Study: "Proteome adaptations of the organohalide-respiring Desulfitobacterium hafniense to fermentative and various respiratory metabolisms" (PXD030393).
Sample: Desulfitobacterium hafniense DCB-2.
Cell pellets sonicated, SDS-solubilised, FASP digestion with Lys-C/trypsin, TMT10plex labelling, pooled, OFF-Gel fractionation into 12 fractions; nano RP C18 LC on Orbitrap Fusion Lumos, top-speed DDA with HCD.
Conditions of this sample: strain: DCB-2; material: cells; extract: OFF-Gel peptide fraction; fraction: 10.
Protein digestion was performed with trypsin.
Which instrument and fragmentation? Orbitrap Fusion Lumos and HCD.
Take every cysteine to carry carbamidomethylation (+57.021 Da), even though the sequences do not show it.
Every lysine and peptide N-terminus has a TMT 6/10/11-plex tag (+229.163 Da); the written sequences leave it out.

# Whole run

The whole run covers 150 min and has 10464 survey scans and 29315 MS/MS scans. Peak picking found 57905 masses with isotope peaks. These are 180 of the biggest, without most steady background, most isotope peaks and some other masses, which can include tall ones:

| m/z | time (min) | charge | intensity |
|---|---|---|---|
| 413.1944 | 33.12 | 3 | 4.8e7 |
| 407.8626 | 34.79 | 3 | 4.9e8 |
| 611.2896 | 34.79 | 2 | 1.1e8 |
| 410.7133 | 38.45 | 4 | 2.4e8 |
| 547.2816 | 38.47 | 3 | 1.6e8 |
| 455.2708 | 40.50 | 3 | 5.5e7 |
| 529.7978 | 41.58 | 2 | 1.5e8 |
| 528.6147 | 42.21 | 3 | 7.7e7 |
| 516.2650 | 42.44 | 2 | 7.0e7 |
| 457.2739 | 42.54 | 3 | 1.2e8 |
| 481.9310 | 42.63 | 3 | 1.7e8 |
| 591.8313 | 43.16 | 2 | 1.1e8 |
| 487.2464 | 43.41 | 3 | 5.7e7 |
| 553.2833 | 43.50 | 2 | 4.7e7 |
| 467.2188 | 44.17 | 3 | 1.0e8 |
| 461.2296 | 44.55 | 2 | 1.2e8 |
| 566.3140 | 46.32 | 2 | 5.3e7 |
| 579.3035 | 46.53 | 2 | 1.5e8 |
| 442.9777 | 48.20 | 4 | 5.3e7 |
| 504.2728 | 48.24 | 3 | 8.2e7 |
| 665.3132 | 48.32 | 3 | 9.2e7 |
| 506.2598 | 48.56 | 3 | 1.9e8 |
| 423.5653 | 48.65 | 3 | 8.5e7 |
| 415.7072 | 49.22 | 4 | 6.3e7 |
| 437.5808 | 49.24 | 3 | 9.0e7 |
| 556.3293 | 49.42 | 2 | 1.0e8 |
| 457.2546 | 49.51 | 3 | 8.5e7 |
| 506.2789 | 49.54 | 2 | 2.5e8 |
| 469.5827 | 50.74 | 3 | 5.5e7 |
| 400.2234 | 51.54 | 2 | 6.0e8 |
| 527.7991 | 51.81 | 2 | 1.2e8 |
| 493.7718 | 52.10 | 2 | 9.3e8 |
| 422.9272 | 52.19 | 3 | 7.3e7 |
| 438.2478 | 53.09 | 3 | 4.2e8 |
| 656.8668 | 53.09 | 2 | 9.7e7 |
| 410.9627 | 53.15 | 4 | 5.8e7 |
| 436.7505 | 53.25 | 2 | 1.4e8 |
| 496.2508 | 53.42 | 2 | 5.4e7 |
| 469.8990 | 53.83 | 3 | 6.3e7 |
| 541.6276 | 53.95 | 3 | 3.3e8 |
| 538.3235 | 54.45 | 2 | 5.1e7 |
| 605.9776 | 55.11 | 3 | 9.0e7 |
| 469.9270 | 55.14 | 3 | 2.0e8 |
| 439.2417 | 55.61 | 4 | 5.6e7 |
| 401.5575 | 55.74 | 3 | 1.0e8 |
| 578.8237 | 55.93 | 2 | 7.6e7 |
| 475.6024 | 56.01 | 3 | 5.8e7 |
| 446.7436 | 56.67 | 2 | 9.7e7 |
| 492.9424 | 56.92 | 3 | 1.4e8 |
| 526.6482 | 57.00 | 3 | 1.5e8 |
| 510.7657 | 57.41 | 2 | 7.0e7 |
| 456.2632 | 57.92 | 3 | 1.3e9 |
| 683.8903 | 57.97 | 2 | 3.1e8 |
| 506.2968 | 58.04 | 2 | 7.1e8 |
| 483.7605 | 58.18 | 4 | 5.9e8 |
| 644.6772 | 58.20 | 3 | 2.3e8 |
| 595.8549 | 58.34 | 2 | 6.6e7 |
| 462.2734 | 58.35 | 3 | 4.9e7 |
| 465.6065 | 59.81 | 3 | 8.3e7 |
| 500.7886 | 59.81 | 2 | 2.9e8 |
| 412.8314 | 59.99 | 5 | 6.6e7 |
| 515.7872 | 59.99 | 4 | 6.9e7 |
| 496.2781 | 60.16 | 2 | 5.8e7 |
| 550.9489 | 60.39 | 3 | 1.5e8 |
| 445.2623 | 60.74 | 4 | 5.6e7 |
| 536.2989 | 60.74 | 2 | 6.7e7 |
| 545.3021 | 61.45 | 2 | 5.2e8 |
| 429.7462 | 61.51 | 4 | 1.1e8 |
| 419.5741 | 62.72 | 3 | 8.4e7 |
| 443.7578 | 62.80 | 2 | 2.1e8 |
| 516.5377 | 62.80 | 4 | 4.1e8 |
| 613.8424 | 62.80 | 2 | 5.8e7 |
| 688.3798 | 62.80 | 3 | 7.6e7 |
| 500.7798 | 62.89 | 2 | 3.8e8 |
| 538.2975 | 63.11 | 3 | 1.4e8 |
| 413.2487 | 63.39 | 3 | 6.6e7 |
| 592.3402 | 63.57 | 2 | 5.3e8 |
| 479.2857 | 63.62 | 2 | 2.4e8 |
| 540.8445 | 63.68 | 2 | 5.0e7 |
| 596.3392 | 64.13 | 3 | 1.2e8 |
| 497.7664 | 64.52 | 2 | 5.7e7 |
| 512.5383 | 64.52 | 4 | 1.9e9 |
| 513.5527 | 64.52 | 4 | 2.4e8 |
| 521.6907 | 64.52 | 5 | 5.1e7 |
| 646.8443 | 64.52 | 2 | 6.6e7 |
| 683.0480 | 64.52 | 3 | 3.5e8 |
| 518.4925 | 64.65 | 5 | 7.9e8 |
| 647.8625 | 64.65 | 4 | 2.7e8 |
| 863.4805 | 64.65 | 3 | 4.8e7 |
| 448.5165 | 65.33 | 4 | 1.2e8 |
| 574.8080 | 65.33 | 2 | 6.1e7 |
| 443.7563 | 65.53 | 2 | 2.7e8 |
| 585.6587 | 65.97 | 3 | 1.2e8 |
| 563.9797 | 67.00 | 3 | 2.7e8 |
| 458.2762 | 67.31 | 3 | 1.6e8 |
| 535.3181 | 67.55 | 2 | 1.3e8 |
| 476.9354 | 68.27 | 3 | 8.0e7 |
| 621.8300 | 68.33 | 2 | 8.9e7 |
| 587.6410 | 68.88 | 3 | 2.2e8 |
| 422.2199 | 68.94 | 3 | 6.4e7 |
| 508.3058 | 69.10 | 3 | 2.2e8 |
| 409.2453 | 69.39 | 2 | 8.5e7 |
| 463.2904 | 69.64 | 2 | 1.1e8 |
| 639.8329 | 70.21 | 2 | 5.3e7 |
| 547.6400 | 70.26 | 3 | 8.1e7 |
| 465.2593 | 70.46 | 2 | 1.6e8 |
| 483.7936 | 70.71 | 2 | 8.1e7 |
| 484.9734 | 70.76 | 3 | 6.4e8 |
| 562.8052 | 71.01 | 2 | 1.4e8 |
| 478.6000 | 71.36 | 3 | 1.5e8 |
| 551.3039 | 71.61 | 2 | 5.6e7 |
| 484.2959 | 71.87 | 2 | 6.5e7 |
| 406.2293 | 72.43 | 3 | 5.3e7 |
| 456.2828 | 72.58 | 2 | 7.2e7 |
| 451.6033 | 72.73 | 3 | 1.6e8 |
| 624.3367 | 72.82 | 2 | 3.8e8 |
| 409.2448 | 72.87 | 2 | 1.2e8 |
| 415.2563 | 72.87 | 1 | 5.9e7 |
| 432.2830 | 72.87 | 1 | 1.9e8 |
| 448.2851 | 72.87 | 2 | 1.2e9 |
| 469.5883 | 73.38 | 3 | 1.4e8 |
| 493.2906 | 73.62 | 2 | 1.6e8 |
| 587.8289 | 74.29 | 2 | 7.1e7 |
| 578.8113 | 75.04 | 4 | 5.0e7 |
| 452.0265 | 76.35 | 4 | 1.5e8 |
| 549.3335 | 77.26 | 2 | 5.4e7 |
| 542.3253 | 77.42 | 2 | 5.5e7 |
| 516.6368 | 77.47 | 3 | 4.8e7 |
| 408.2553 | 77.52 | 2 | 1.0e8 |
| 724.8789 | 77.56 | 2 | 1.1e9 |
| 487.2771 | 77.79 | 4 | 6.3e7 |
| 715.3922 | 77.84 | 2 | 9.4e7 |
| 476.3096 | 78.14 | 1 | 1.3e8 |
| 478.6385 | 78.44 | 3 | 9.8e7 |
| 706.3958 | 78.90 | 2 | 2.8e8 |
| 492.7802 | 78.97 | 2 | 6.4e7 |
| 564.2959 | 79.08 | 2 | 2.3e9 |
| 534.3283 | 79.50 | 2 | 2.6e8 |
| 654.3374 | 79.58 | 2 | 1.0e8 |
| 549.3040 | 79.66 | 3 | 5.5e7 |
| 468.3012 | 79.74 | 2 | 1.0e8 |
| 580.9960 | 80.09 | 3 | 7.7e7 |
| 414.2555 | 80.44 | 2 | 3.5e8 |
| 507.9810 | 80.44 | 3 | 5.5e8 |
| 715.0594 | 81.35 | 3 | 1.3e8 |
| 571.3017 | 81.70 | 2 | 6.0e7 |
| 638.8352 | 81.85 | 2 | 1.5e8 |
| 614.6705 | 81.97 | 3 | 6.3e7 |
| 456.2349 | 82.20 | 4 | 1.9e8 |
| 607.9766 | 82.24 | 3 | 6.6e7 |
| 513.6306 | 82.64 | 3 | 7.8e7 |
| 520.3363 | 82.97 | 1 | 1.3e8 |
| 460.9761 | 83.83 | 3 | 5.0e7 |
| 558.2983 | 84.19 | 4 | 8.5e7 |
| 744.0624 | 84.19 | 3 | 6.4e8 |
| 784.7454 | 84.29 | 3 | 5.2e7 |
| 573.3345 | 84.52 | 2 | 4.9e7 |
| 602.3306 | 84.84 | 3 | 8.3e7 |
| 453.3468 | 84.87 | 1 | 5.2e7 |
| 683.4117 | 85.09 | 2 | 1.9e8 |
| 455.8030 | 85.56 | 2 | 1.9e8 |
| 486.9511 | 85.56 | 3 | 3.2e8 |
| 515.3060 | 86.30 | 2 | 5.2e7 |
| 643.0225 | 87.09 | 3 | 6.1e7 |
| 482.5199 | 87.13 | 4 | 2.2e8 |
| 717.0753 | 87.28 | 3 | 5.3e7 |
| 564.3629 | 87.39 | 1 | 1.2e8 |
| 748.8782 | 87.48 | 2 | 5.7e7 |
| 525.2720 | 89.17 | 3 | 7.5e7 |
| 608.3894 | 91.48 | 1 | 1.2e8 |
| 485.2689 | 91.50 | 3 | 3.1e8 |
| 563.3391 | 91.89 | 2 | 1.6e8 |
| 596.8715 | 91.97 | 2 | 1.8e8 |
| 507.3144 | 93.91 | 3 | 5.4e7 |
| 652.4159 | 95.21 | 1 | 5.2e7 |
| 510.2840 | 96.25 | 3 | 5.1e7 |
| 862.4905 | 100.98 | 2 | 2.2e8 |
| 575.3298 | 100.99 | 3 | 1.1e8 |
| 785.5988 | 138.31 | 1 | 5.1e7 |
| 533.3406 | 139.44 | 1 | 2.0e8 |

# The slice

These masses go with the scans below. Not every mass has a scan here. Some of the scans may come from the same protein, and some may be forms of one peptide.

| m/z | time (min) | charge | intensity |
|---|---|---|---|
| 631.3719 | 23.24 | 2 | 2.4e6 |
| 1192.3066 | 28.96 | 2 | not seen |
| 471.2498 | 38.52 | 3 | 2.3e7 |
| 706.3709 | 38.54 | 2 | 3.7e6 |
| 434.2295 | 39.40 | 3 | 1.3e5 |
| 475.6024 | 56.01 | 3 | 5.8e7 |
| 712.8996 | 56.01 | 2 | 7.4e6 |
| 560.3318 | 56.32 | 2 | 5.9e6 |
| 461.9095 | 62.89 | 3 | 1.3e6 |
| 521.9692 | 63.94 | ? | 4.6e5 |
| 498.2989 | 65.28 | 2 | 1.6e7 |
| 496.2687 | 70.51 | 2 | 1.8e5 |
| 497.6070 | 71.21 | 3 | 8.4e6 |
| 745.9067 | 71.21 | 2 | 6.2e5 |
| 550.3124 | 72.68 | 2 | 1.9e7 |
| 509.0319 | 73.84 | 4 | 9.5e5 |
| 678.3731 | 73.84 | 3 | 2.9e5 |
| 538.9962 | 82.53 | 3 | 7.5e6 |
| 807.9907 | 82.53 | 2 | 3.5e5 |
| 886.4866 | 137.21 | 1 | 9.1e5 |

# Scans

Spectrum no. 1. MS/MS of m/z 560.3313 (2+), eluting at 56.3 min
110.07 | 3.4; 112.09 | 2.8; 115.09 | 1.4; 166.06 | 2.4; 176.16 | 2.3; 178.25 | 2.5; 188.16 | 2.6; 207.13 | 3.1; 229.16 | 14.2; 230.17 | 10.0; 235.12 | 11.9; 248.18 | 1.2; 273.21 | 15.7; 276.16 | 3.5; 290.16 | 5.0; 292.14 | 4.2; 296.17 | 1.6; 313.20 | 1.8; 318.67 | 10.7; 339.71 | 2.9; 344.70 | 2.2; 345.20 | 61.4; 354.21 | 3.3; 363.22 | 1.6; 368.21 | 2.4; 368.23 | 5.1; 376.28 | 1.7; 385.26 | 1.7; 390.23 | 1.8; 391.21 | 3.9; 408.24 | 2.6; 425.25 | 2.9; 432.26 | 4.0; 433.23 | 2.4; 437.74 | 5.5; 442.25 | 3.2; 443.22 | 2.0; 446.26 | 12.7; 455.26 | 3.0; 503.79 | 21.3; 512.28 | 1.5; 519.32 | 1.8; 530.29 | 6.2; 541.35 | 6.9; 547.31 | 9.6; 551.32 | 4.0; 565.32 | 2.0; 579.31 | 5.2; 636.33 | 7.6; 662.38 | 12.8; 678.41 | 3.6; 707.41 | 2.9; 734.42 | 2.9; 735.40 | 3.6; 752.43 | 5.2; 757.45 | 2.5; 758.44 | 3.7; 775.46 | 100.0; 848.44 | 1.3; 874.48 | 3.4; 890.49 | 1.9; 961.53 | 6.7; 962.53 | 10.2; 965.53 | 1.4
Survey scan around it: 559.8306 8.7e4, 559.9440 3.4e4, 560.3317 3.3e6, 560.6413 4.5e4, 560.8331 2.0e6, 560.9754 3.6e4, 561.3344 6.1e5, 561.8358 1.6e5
Rank 1: DPHGVRPL
Match confidence: almost certain
From: Amidophosphoribosyltransferase (purF, B8FP02)
Ions assigned:
immonium H	110.07
immonium R-NH3	112.09
internal PH-CO	207.13
y2	229.16
cleaved tag	230.17
internal PH	235.12
internal PHG	292.14
internal GVR	313.20
b4++	318.67
y6++	339.71
b1	345.20
b5++	368.21
y3-NH3	368.23
y3	385.26
internal PHGV	391.21
b6-NH3++	437.74
b2	442.25
b6++	446.26
y5	541.35
internal PHGVR	547.31
parent-H2O++	551.32
b3	579.31
b4	636.33
y6	678.41
a5	707.41
b5	735.40
y7-NH3	758.44
y7	775.46
b6-NH3	874.48

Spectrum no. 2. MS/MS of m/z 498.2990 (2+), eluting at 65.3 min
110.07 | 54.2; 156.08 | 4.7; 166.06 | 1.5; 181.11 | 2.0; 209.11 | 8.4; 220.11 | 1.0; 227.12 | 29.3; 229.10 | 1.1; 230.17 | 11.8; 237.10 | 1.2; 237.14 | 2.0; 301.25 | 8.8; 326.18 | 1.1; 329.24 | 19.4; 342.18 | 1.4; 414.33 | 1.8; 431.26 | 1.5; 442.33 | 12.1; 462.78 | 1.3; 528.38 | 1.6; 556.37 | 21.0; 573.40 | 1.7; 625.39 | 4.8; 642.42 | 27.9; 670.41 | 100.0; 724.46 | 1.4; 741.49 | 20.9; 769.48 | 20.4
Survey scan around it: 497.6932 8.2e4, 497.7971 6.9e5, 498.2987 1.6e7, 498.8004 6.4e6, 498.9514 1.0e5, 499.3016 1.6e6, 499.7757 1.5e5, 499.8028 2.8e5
Rank 1: VIGGNVHA
Match confidence: almost certain
From: Transcriptional regulator, PadR-like family (Dhaf_3375, B8G2P3)
Ions assigned:
immonium H	110.07
y2-H2O	209.11
y2	227.12
internal GGN	229.10
cleaved tag	230.17
internal VH	237.14
a1	301.25
y3	326.18
b1	329.24
internal IGGN	342.18
a2	414.33
b2	442.33
a4	528.38
b4	556.37
a5	642.42
b5	670.41
a6	741.49
b6	769.48

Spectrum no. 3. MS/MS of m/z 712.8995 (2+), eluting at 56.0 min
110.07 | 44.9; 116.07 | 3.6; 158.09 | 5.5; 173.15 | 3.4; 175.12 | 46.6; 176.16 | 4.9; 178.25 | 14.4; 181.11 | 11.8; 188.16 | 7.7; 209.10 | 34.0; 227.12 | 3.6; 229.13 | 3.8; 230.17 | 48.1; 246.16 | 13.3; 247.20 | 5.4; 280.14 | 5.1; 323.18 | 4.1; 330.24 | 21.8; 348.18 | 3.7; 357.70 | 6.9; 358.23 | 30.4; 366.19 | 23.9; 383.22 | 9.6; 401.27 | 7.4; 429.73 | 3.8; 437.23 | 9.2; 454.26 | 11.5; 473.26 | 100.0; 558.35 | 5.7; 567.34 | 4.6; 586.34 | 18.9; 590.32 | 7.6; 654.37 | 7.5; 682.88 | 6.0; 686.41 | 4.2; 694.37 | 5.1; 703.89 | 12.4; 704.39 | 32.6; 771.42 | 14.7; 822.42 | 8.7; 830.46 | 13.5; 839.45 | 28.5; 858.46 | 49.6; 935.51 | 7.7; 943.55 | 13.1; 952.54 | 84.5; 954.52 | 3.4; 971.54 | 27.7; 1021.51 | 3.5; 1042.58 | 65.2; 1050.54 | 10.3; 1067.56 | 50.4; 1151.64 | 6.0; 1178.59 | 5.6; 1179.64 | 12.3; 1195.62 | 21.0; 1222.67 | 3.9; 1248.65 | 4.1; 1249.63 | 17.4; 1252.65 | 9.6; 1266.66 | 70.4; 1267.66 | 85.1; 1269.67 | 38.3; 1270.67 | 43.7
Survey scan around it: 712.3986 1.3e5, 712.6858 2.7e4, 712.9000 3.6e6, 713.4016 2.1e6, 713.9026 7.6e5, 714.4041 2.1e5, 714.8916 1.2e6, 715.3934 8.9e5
Rank 1: QDIQGSIAHAR
Match confidence: almost certain
From: Argininosuccinate lyase (argH, B8FWX3)
Ions assigned:
immonium H	110.07
y1-NH3	158.09
y1	175.12
internal AH-CO	181.11
internal AH	209.10
y2-NH3	229.13
cleaved tag	230.17
y2	246.16
internal AHA	280.14
a1	330.24
b1	358.23
y3-NH3	366.19
y3	383.22
y4-NH3	437.23
y4	454.26
b2	473.26
a3	558.35
y5	567.34
b3	586.34
b9++	590.32
y6	654.37
y7-NH3	694.37
parent-H2O++	703.89
parent-NH3++	704.39
b5	771.42
y8-NH3	822.42
a6	830.46
y8	839.45
b6	858.46
y9-NH3	935.51
a7	943.55
y9	952.54
b7-NH3	954.52
b7	971.54
b8	1042.58
y10-NH3	1050.54
y10	1067.56
a9	1151.64
b9	1179.64

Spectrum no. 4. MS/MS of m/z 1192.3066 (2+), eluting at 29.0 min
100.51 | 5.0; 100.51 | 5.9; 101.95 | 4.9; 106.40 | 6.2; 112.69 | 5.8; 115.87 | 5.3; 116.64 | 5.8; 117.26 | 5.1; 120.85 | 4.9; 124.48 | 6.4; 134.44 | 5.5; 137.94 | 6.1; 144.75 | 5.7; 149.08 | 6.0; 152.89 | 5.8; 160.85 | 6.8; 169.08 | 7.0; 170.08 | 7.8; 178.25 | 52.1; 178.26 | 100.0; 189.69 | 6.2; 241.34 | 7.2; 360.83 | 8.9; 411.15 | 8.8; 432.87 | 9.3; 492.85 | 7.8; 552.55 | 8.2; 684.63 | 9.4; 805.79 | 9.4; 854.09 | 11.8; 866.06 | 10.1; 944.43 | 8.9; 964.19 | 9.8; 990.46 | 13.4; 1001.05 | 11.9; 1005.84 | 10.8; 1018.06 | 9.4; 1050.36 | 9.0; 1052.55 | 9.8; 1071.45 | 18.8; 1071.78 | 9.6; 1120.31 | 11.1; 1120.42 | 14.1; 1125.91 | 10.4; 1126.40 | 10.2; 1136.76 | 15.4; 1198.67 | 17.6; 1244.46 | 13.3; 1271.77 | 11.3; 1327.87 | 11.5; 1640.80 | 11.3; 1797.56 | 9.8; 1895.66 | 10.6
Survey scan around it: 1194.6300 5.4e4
Rank 1: no peptide assigned

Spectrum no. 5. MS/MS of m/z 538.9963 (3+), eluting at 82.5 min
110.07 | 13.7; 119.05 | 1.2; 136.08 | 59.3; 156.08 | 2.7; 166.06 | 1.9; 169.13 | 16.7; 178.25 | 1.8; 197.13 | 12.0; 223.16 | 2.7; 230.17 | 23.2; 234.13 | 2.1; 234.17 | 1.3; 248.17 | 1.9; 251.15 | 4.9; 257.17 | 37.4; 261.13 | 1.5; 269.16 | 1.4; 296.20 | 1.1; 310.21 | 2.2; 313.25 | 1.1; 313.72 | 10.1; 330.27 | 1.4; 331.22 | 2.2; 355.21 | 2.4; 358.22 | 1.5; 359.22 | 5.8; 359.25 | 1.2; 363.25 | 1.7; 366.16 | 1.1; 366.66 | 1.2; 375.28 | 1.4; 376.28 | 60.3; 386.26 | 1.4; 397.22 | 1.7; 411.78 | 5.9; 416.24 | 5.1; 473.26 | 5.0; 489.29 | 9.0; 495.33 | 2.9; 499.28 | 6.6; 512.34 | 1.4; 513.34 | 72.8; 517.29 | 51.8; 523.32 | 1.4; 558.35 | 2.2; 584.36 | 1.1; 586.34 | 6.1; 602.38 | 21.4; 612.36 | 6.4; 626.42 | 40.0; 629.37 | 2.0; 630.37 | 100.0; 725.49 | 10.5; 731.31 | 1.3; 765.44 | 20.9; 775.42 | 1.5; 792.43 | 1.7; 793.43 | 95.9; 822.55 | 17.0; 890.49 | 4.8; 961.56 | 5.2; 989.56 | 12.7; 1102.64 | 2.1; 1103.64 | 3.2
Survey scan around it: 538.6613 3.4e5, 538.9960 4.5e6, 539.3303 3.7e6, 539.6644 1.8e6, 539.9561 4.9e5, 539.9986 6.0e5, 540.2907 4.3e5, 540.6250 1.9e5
Rank 1: EGTLYPVLHK
Match confidence: almost certain
From: Transcriptional regulator, PadR-like family (Dhaf_3375, B8G2P3)
Ions assigned:
immonium H	110.07
immonium Y	136.08
internal PV-CO	169.13
internal PV	197.13
internal LH-CO	223.16
cleaved tag	230.17
internal LH	251.15
y2++	257.17
internal YP	261.13
internal PVL	310.21
y3++	313.72
a1	331.22
b1	359.22
y1-NH3	359.25
y4++	363.25
y1	376.28
y5++	411.78
b2	416.24
a3	489.29
y2-H2O	495.33
b3-H2O	499.28
y2	513.34
b3	517.29
a4	602.38
b4-H2O	612.36
y3	626.42
b4	630.37
y4	725.49
a5	765.44
b5-H2O	775.42
b5	793.43
y5	822.55
b6	890.49
a7	961.56
b7	989.56
b8	1102.64

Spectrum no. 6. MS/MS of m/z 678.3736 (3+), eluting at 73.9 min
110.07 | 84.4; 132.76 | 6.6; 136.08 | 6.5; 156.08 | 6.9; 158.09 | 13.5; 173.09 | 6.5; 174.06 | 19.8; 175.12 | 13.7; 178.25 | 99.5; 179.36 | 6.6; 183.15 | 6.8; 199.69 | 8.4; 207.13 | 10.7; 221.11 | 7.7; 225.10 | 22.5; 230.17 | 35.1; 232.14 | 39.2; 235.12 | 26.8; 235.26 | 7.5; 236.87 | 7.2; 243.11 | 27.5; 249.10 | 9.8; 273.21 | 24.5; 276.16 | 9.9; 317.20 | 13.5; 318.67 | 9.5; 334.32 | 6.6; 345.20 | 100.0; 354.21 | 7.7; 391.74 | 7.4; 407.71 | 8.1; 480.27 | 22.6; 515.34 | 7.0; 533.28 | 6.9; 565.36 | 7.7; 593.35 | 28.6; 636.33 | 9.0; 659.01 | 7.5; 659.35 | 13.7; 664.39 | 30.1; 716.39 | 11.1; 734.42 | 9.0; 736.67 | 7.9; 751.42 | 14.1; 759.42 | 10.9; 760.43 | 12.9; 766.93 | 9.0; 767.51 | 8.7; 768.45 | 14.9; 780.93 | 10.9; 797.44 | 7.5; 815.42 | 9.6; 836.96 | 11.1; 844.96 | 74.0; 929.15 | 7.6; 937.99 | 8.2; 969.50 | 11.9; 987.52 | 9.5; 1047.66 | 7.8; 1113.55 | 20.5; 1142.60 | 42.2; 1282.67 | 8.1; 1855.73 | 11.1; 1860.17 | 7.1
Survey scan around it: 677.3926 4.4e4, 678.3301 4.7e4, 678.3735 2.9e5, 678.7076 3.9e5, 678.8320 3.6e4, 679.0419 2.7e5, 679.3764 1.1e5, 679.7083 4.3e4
Relative to scan 1, the neutral mass is about 913.45 Da heavier. Shared peaks include that scan's b1, b4 and b4++. Moved by the same mass: that scan's y2 to 1142.60 (y10 here).
Rank 1: DPHGVRPLCIGQLEGR
Match confidence: almost certain
From: Amidophosphoribosyltransferase (purF, B8FP02)
Ions assigned:
immonium H	110.07
y1-NH3	158.09
y1	175.12
cleaved tag	230.17
y2	232.14
a1	317.20
b4++	318.67
b1	345.20
b4	636.33
y6	659.35
b11++	716.39
y15++	844.96
y10	1142.60

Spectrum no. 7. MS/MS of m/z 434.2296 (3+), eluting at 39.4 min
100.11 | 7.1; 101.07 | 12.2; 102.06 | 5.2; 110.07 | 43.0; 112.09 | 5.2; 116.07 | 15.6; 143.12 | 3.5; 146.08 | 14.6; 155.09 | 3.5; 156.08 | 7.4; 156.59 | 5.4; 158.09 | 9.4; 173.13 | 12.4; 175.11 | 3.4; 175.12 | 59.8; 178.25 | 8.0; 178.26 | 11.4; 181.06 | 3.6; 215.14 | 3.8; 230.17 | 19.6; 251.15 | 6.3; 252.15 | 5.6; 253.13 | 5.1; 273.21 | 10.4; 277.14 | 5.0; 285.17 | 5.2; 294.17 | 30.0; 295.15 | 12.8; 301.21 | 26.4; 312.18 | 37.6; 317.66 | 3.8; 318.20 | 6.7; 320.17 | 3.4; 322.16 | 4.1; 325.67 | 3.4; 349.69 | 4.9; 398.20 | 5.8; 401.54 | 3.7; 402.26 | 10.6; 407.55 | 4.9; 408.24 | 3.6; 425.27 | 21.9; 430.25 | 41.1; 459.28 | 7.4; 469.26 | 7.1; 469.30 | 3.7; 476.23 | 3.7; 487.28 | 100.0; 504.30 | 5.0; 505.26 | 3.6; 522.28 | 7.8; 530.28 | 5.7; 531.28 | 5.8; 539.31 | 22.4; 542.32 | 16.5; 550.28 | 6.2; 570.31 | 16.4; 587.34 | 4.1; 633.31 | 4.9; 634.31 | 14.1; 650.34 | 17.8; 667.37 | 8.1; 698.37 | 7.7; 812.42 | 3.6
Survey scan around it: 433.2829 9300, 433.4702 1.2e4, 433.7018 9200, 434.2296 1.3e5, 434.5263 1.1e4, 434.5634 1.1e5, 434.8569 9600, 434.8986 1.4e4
Rank 1: AEGM[+15.9949]QNLHR
Match confidence: almost certain
From: 4-hydroxy-3-methylbut-2-enyl diphosphate reductase (ispH, B8G2Q3)
Ions assigned:
immonium Q	101.07
immonium E	102.06
immonium H	110.07
immonium R-NH3	112.09
y2++	156.59
y1-NH3	158.09
y1	175.12
cleaved tag	230.17
internal LH	251.15
a1	273.21
y2-NH3	295.15
b1	301.21
y2	312.18
y5-NH3++	325.67
a2	402.26
y3-NH3	408.24
y3	425.27
b2	430.25
a3	459.28
b3-H2O	469.26
b3	487.28
y4-NH3	522.28
y4	539.31
b4-CH4SO	570.31
b4	634.31
y5-NH3	650.34
y5	667.37
b5-CH4SO	698.37
b6-CH4SO	812.42

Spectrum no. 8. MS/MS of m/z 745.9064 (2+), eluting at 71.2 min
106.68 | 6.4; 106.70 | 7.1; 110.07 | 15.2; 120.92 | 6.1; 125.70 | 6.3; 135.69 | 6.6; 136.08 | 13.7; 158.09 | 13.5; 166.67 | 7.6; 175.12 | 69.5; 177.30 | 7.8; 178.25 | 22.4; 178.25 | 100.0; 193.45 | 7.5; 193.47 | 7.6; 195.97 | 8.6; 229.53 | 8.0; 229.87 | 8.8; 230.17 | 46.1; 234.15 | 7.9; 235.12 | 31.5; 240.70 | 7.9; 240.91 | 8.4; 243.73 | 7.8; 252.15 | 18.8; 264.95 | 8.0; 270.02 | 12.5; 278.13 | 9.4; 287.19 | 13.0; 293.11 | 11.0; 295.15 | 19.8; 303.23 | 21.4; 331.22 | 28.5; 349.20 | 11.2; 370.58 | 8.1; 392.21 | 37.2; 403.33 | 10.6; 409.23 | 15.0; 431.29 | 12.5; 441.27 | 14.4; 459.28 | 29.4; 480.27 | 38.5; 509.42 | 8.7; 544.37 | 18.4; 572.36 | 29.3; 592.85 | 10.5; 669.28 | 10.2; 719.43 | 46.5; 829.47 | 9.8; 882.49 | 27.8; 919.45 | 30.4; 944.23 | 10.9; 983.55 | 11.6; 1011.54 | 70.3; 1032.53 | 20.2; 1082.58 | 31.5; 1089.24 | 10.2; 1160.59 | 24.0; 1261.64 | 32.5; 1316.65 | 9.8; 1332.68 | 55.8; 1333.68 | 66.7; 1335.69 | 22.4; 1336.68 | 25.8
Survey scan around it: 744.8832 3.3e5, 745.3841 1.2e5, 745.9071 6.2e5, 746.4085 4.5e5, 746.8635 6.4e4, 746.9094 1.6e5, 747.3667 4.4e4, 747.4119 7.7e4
Rank 1: TQIFYEAPHR
Match confidence: almost certain
From: Ribosomal RNA small subunit methyltransferase I (rsmI, B8FY28)
Ions assigned:
immonium H	110.07
immonium Y	136.08
y1-NH3	158.09
y1	175.12
cleaved tag	230.17
internal PH	235.12
internal YE	293.11
y2-NH3	295.15
a1	303.23
b1	331.22
y3-NH3	392.21
y3	409.23
a2	431.29
b2-H2O	441.27
b2	459.28
y4	480.27
a3	544.37
b3	572.36
b4	719.43
b5	882.49
y7	919.45
a6	983.55
b6	1011.54
y8	1032.53
b7	1082.58
y9	1160.59

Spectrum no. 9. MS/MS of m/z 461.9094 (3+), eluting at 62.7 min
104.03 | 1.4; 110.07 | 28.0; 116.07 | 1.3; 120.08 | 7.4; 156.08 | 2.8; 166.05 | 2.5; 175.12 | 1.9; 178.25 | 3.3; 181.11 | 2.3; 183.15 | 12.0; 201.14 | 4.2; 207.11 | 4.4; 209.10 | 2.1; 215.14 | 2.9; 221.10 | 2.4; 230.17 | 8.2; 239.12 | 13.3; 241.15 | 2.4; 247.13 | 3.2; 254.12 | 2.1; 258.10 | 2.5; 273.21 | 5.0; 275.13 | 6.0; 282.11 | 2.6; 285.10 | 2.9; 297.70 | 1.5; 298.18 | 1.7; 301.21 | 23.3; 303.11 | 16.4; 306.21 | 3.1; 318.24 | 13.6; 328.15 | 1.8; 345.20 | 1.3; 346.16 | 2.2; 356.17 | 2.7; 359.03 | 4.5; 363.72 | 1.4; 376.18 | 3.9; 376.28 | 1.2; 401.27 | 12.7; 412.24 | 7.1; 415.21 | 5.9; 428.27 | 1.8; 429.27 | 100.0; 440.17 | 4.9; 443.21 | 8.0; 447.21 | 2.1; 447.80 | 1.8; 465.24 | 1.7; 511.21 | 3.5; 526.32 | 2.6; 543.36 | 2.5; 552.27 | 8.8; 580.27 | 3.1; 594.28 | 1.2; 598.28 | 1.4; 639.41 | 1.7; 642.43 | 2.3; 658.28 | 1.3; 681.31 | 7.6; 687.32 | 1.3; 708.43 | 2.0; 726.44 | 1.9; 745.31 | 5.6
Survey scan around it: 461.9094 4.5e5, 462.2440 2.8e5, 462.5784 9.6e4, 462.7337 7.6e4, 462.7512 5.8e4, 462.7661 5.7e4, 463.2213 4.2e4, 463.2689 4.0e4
Rank 1: AQPISFAHHM[+15.9949]
Match confidence: highly likely
From: Argininosuccinate lyase (argH, B8FWX3)
Ions assigned:
immonium H	110.07
immonium F	120.08
y1	166.05
internal AH-CO	181.11
internal AH	209.10
cleaved tag	230.17
y2-CH4SO	239.12
internal HH-CO	247.13
a1	273.21
internal HH	275.13
y2-H2O	285.10
internal PIS	298.18
b1	301.21
y2	303.11
internal AHH	346.16
internal FAH	356.17
y3-CH4SO	376.18
a2	401.27
b2-NH3	412.24
b2	429.27
y3	440.17
internal SFAH	443.21
y4-CH4SO	447.21
y4	511.21
b3	526.32
y5-CH4SO	594.28
b4	639.41
y5	658.28
y6-CH4SO	681.31
b5-H2O	708.43
b5	726.44
y6	745.31

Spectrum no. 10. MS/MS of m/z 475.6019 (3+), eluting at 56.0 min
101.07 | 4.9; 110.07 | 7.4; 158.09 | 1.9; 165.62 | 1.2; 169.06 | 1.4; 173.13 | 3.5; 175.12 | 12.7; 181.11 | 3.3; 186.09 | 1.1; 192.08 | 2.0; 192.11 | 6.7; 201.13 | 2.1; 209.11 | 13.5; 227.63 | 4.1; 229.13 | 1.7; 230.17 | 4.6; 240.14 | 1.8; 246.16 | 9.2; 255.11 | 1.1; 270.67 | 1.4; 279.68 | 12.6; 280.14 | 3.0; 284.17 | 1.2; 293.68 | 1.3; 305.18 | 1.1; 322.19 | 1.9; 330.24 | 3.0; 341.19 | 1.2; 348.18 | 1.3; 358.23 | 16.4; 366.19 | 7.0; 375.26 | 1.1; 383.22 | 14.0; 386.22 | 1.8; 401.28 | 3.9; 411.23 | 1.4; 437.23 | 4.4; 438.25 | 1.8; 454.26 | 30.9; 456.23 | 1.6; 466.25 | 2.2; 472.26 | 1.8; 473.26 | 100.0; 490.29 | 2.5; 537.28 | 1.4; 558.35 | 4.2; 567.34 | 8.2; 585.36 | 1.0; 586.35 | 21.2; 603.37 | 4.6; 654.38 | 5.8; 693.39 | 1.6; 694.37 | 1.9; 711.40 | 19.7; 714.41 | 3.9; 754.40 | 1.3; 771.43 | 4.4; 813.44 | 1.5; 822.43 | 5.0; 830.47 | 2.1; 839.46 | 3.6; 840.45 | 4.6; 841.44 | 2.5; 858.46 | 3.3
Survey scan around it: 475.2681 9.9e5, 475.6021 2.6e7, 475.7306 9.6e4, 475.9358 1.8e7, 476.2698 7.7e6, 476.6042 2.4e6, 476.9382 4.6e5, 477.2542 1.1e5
The same neutral mass as scan 3, in a different charge state and at about the same time. Recurring here: scan 3's b6, y1, y2, y3, y4, y5, y6 and y8.
Rank 1: QDIQGSIAHAR
Match confidence: almost certain
From: Argininosuccinate lyase (argH, B8FWX3)
Ions assigned:
immonium Q	101.07
immonium H	110.07
y1-NH3	158.09
internal SI-CO	173.13
y1	175.12
internal AH-CO	181.11
internal QG	186.09
y3++	192.11
internal SI	201.13
internal AH	209.11
y4++	227.63
y2-NH3	229.13
cleaved tag	230.17
y2	246.16
internal AHA	280.14
y5++	284.17
internal IAH	322.19
a1	330.24
b1	358.23
y3-NH3	366.19
y3	383.22
y8-H2O++	411.23
y4-NH3	437.23
y4	454.26
b2-NH3	456.23
b2	473.26
a3	558.35
y5	567.34
b3	586.35
y6	654.38
y7-H2O	693.39
y7-NH3	694.37
y7	711.40
b4	714.41
b5-NH3	754.40
b5	771.43
y8-NH3	822.43
a6	830.47
y8	839.46
b6-H2O	840.45
b6-NH3	841.44
b6	858.46

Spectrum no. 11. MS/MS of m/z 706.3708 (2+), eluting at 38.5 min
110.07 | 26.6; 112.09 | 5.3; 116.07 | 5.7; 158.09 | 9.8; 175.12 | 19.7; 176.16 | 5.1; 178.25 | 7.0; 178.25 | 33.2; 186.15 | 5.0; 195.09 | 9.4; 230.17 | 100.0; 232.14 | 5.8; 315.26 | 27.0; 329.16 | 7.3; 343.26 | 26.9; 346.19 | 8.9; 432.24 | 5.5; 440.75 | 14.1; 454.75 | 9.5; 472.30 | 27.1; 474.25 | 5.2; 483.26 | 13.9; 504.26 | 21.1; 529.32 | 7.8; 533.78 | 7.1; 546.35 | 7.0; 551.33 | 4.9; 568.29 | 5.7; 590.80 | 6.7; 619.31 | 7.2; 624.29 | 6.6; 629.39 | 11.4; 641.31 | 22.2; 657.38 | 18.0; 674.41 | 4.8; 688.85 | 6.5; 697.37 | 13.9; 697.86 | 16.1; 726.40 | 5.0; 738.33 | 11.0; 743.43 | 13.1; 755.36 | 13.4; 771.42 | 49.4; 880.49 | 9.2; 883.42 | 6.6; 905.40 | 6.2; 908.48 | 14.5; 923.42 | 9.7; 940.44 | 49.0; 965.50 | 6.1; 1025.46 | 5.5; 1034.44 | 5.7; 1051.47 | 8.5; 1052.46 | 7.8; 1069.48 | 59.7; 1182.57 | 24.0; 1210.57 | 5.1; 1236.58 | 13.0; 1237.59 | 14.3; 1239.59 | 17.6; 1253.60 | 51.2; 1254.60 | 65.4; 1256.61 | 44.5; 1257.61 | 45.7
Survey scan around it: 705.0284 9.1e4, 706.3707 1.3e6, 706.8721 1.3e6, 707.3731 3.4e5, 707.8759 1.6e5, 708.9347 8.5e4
Rank 1: IEGQNHGTNGR
Match confidence: almost certain
From: Radical SAM domain protein (Dhaf_4173, B8FTT9)
Ions assigned:
immonium H	110.07
immonium R-NH3	112.09
y1-NH3	158.09
y1	175.12
internal HG	195.09
cleaved tag	230.17
y2	232.14
a1	315.26
y3-NH3	329.16
b1	343.26
y3	346.19
b6++	454.75
b2	472.30
b7-H2O++	474.25
b7++	483.26
y5	504.26
b3	529.32
b8++	533.78
b9++	590.80
b10++	619.31
y6-NH3	624.29
a4	629.39
y6	641.31
b4	657.38
parent-H2O++	697.37
parent-NH3++	697.86
y7-NH3	738.33
a5	743.43
y7	755.36
b5	771.42
a6	880.49
y8	883.42
b6	908.48
y9-NH3	923.42
y9	940.44
b7	965.50
y10-H2O	1051.47
y10-NH3	1052.46
y10	1069.48

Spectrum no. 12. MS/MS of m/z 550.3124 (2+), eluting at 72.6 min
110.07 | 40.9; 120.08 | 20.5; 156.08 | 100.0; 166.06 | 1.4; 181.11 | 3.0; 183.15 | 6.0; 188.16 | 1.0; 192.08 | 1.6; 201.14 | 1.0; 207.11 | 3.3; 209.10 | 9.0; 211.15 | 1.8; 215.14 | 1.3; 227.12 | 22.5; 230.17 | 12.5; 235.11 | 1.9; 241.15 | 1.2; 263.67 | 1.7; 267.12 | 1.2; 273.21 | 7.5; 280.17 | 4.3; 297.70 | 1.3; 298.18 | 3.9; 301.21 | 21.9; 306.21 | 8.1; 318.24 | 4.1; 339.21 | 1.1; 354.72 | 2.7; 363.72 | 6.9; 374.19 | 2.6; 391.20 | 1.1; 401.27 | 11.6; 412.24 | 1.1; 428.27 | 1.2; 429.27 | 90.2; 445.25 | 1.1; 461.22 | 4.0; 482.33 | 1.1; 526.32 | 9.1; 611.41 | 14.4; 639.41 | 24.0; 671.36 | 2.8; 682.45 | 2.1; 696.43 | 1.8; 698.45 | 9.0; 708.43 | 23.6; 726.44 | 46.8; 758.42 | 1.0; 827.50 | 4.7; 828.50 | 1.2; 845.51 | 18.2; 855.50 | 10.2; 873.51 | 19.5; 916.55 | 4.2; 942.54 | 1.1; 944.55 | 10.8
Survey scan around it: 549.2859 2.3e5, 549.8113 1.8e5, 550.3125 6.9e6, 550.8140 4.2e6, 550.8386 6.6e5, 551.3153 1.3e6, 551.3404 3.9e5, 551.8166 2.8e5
Compared with scan 9, the neutral mass is about 284.10 Da lighter. Shared peaks include that scan's b1, b2, b3, b4 and b5. Shifted by that mass: that scan's y3 to 156.08 (y1 here), y4 to 227.12 (y2 here), y5 to 374.19 (y3 here), y6 to 461.22 (y4 here).
Rank 1: AQPISFAH
Match confidence: almost certain
From: Argininosuccinate lyase (argH, B8FWX3)
Ions assigned:
immonium H	110.07
immonium F	120.08
y1	156.08
internal PI-CO	183.15
internal SF-CO	207.11
y2-H2O	209.10
internal PI	211.15
y2	227.12
cleaved tag	230.17
internal SF	235.11
a1	273.21
internal PIS-H2O	280.17
internal PIS	298.18
b1	301.21
internal QPI	339.21
y3	374.19
a2	401.27
b2-NH3	412.24
b2	429.27
internal PISF	445.25
y4	461.22
b3	526.32
a4	611.41
b4	639.41
y6	671.36
a5	698.45
b5-H2O	708.43
b5	726.44
a6	845.51
b6-H2O	855.50
b6	873.51
a7	916.55
b7	944.55

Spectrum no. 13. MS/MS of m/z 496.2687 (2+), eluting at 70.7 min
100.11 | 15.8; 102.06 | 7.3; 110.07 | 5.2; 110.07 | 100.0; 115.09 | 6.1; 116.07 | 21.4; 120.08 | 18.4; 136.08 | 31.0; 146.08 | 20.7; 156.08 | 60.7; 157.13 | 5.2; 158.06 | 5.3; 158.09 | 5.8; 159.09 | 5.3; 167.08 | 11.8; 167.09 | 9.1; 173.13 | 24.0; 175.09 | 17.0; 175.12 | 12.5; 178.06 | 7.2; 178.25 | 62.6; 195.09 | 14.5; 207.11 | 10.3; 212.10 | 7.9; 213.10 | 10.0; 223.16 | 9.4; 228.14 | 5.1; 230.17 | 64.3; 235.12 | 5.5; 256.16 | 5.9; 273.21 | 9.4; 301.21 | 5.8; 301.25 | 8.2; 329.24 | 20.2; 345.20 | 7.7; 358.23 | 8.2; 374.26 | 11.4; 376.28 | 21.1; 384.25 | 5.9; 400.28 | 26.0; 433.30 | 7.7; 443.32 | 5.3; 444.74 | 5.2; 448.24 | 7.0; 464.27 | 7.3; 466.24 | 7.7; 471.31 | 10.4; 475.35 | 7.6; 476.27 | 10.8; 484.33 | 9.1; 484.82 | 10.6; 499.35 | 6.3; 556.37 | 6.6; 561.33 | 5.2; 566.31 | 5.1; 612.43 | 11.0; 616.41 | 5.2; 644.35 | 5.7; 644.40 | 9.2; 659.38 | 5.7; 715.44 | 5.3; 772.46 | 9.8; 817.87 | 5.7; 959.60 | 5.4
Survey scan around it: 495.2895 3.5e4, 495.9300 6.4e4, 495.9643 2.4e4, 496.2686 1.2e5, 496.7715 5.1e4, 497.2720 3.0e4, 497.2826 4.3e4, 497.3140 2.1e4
Rank 1: AM[+15.9949]IFAGH
Match confidence: about even
From: Radical SAM domain protein (Dhaf_4173, B8FTT9), if the peptide is right
Ions assigned:
immonium H	110.07
immonium F	120.08
y1	156.08
y2-H2O	195.09
y2	213.10
cleaved tag	230.17
a1	273.21
b1	301.21
b2-CH4SO	384.25
b2	448.24
parent-CH4SO++	464.27
b3	561.33
b4-CH4SO	644.40
b5-CH4SO	715.44
b6-CH4SO	772.46

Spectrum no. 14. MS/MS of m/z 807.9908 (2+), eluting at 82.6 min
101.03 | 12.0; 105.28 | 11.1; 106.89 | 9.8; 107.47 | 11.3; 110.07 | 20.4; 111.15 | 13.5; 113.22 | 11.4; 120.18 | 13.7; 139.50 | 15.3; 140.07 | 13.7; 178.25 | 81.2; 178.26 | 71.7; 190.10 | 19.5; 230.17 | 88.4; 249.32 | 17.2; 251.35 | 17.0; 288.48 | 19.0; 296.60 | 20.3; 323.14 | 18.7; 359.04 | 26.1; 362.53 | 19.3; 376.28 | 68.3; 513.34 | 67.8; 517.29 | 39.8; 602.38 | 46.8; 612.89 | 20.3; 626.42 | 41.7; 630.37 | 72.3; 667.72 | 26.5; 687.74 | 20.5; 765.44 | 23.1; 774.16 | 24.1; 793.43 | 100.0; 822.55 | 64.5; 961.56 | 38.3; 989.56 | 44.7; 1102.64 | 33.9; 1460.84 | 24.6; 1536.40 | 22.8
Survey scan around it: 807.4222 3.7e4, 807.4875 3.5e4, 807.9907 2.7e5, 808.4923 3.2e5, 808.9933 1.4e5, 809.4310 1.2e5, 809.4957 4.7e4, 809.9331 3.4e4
Same neutral mass as scan 5, in a different charge state and at about the same time. Shared peaks include that scan's b4, b5, b7, b8, y1, y2, y3 and y5.
Rank 1: EGTLYPVLHK
Match confidence: almost certain
From: Transcriptional regulator, PadR-like family (Dhaf_3375, B8G2P3)
Ions assigned:
immonium H	110.07
cleaved tag	230.17
y1	376.28
y2	513.34
b3	517.29
a4	602.38
y3	626.42
b4	630.37
a5	765.44
b5	793.43
y5	822.55
a7	961.56
b7	989.56
b8	1102.64

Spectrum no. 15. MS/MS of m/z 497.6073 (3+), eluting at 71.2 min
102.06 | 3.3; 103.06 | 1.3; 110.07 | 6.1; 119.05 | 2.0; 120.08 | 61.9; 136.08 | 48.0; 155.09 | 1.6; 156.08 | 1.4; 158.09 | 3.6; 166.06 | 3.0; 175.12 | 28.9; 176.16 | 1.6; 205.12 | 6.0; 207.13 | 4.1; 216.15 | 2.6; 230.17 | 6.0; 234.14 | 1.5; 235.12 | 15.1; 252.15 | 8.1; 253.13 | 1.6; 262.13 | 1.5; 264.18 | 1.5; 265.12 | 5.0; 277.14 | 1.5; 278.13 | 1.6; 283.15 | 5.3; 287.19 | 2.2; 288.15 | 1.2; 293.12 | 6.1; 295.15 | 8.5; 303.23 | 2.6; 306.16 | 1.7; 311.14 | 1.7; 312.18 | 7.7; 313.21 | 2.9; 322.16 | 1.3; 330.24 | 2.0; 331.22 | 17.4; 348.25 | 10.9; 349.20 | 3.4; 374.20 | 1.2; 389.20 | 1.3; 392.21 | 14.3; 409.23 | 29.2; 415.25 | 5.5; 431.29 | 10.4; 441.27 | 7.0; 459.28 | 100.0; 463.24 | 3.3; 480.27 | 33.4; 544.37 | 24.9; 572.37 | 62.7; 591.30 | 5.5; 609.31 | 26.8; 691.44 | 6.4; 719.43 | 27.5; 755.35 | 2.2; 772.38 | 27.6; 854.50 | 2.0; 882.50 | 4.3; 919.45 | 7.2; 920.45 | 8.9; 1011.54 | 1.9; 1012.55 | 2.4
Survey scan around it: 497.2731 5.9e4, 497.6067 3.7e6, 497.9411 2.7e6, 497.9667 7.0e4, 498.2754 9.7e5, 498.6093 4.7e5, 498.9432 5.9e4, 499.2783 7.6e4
Same neutral mass as scan 8, in a different charge state and at about the same time. Recurring here: that scan's b3, b4, b5, b6, y1, y3, y4 and y7.
Rank 1: TQIFYEAPHR
Match confidence: almost certain
From: Ribosomal RNA small subunit methyltransferase I (rsmI, B8FY28)
Ions assigned:
immonium E	102.06
immonium H	110.07
immonium F	120.08
immonium Y	136.08
y1-NH3	158.09
y1	175.12
y3++	205.12
internal PH-CO	207.13
cleaved tag	230.17
internal PH	235.12
internal YE-CO	265.12
internal FY-CO	283.15
internal YE	293.12
y2-NH3	295.15
a1	303.23
internal APH	306.16
internal FY	311.14
y2	312.18
b1	331.22
y3-NH3	392.21
y3	409.23
a2	431.29
b2-H2O	441.27
b2	459.28
y4-NH3	463.24
y4	480.27
a3	544.37
b3	572.37
y5-H2O	591.30
y5	609.31
a4	691.44
b4	719.43
y6-NH3	755.35
y6	772.38
a5	854.50
b5	882.50
y7	919.45
b6	1011.54
b6 M+1	1012.55

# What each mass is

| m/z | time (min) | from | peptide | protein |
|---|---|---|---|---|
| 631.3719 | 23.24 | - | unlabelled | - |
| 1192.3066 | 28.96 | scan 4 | unlabelled | - |
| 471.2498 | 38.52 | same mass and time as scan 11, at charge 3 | IEGQNHGTNGR | Radical SAM domain protein (B8FTT9) |
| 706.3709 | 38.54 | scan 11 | IEGQNHGTNGR | Radical SAM domain protein (B8FTT9) |
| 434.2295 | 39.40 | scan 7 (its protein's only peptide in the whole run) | AEGM[+15.9949]QNLHR | ispH (rests on one peptide) |
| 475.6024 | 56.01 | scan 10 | QDIQGSIAHAR | argH |
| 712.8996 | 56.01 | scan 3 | QDIQGSIAHAR | argH |
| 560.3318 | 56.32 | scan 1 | DPHGVRPL | purF |
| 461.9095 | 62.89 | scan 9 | AQPISFAHHM[+15.9949] | argH |
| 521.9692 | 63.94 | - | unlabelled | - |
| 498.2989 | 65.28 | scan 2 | VIGGNVHA | Transcriptional regulator, PadR-like family (B8G2P3) |
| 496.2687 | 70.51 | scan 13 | AM[+15.9949]IFAGH (uncertain) | Radical SAM domain protein (B8FTT9), if the peptide is right |
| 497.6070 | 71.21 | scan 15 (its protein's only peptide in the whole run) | TQIFYEAPHR | rsmI (rests on one peptide) |
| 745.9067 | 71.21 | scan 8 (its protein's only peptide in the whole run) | TQIFYEAPHR | rsmI (rests on one peptide) |
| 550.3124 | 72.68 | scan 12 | AQPISFAH | argH |
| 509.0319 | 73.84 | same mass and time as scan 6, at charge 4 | DPHGVRPLCIGQLEGR | purF |
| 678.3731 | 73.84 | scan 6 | DPHGVRPLCIGQLEGR | purF |
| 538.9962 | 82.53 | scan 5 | EGTLYPVLHK | Transcriptional regulator, PadR-like family (B8G2P3) |
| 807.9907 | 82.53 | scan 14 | EGTLYPVLHK | Transcriptional regulator, PadR-like family (B8G2P3) |
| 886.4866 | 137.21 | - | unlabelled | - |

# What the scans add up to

- Scans 1 and 6: 2 peptides of Amidophosphoribosyltransferase (purF, B8FP02). These scans cover residues 187-202 of its 472 residues.
- Scans 2, 5 and 14: 2 peptides of Transcriptional regulator, PadR-like family (Dhaf_3375, B8G2P3). These scans cover residues 46-55 and 105-112 of its 114 residues.
- Scans 3, 9, 10 and 12: 3 peptides of Argininosuccinate lyase (argH, B8FWX3). These scans cover residues 32-42 and 159-168 of its 461 residues.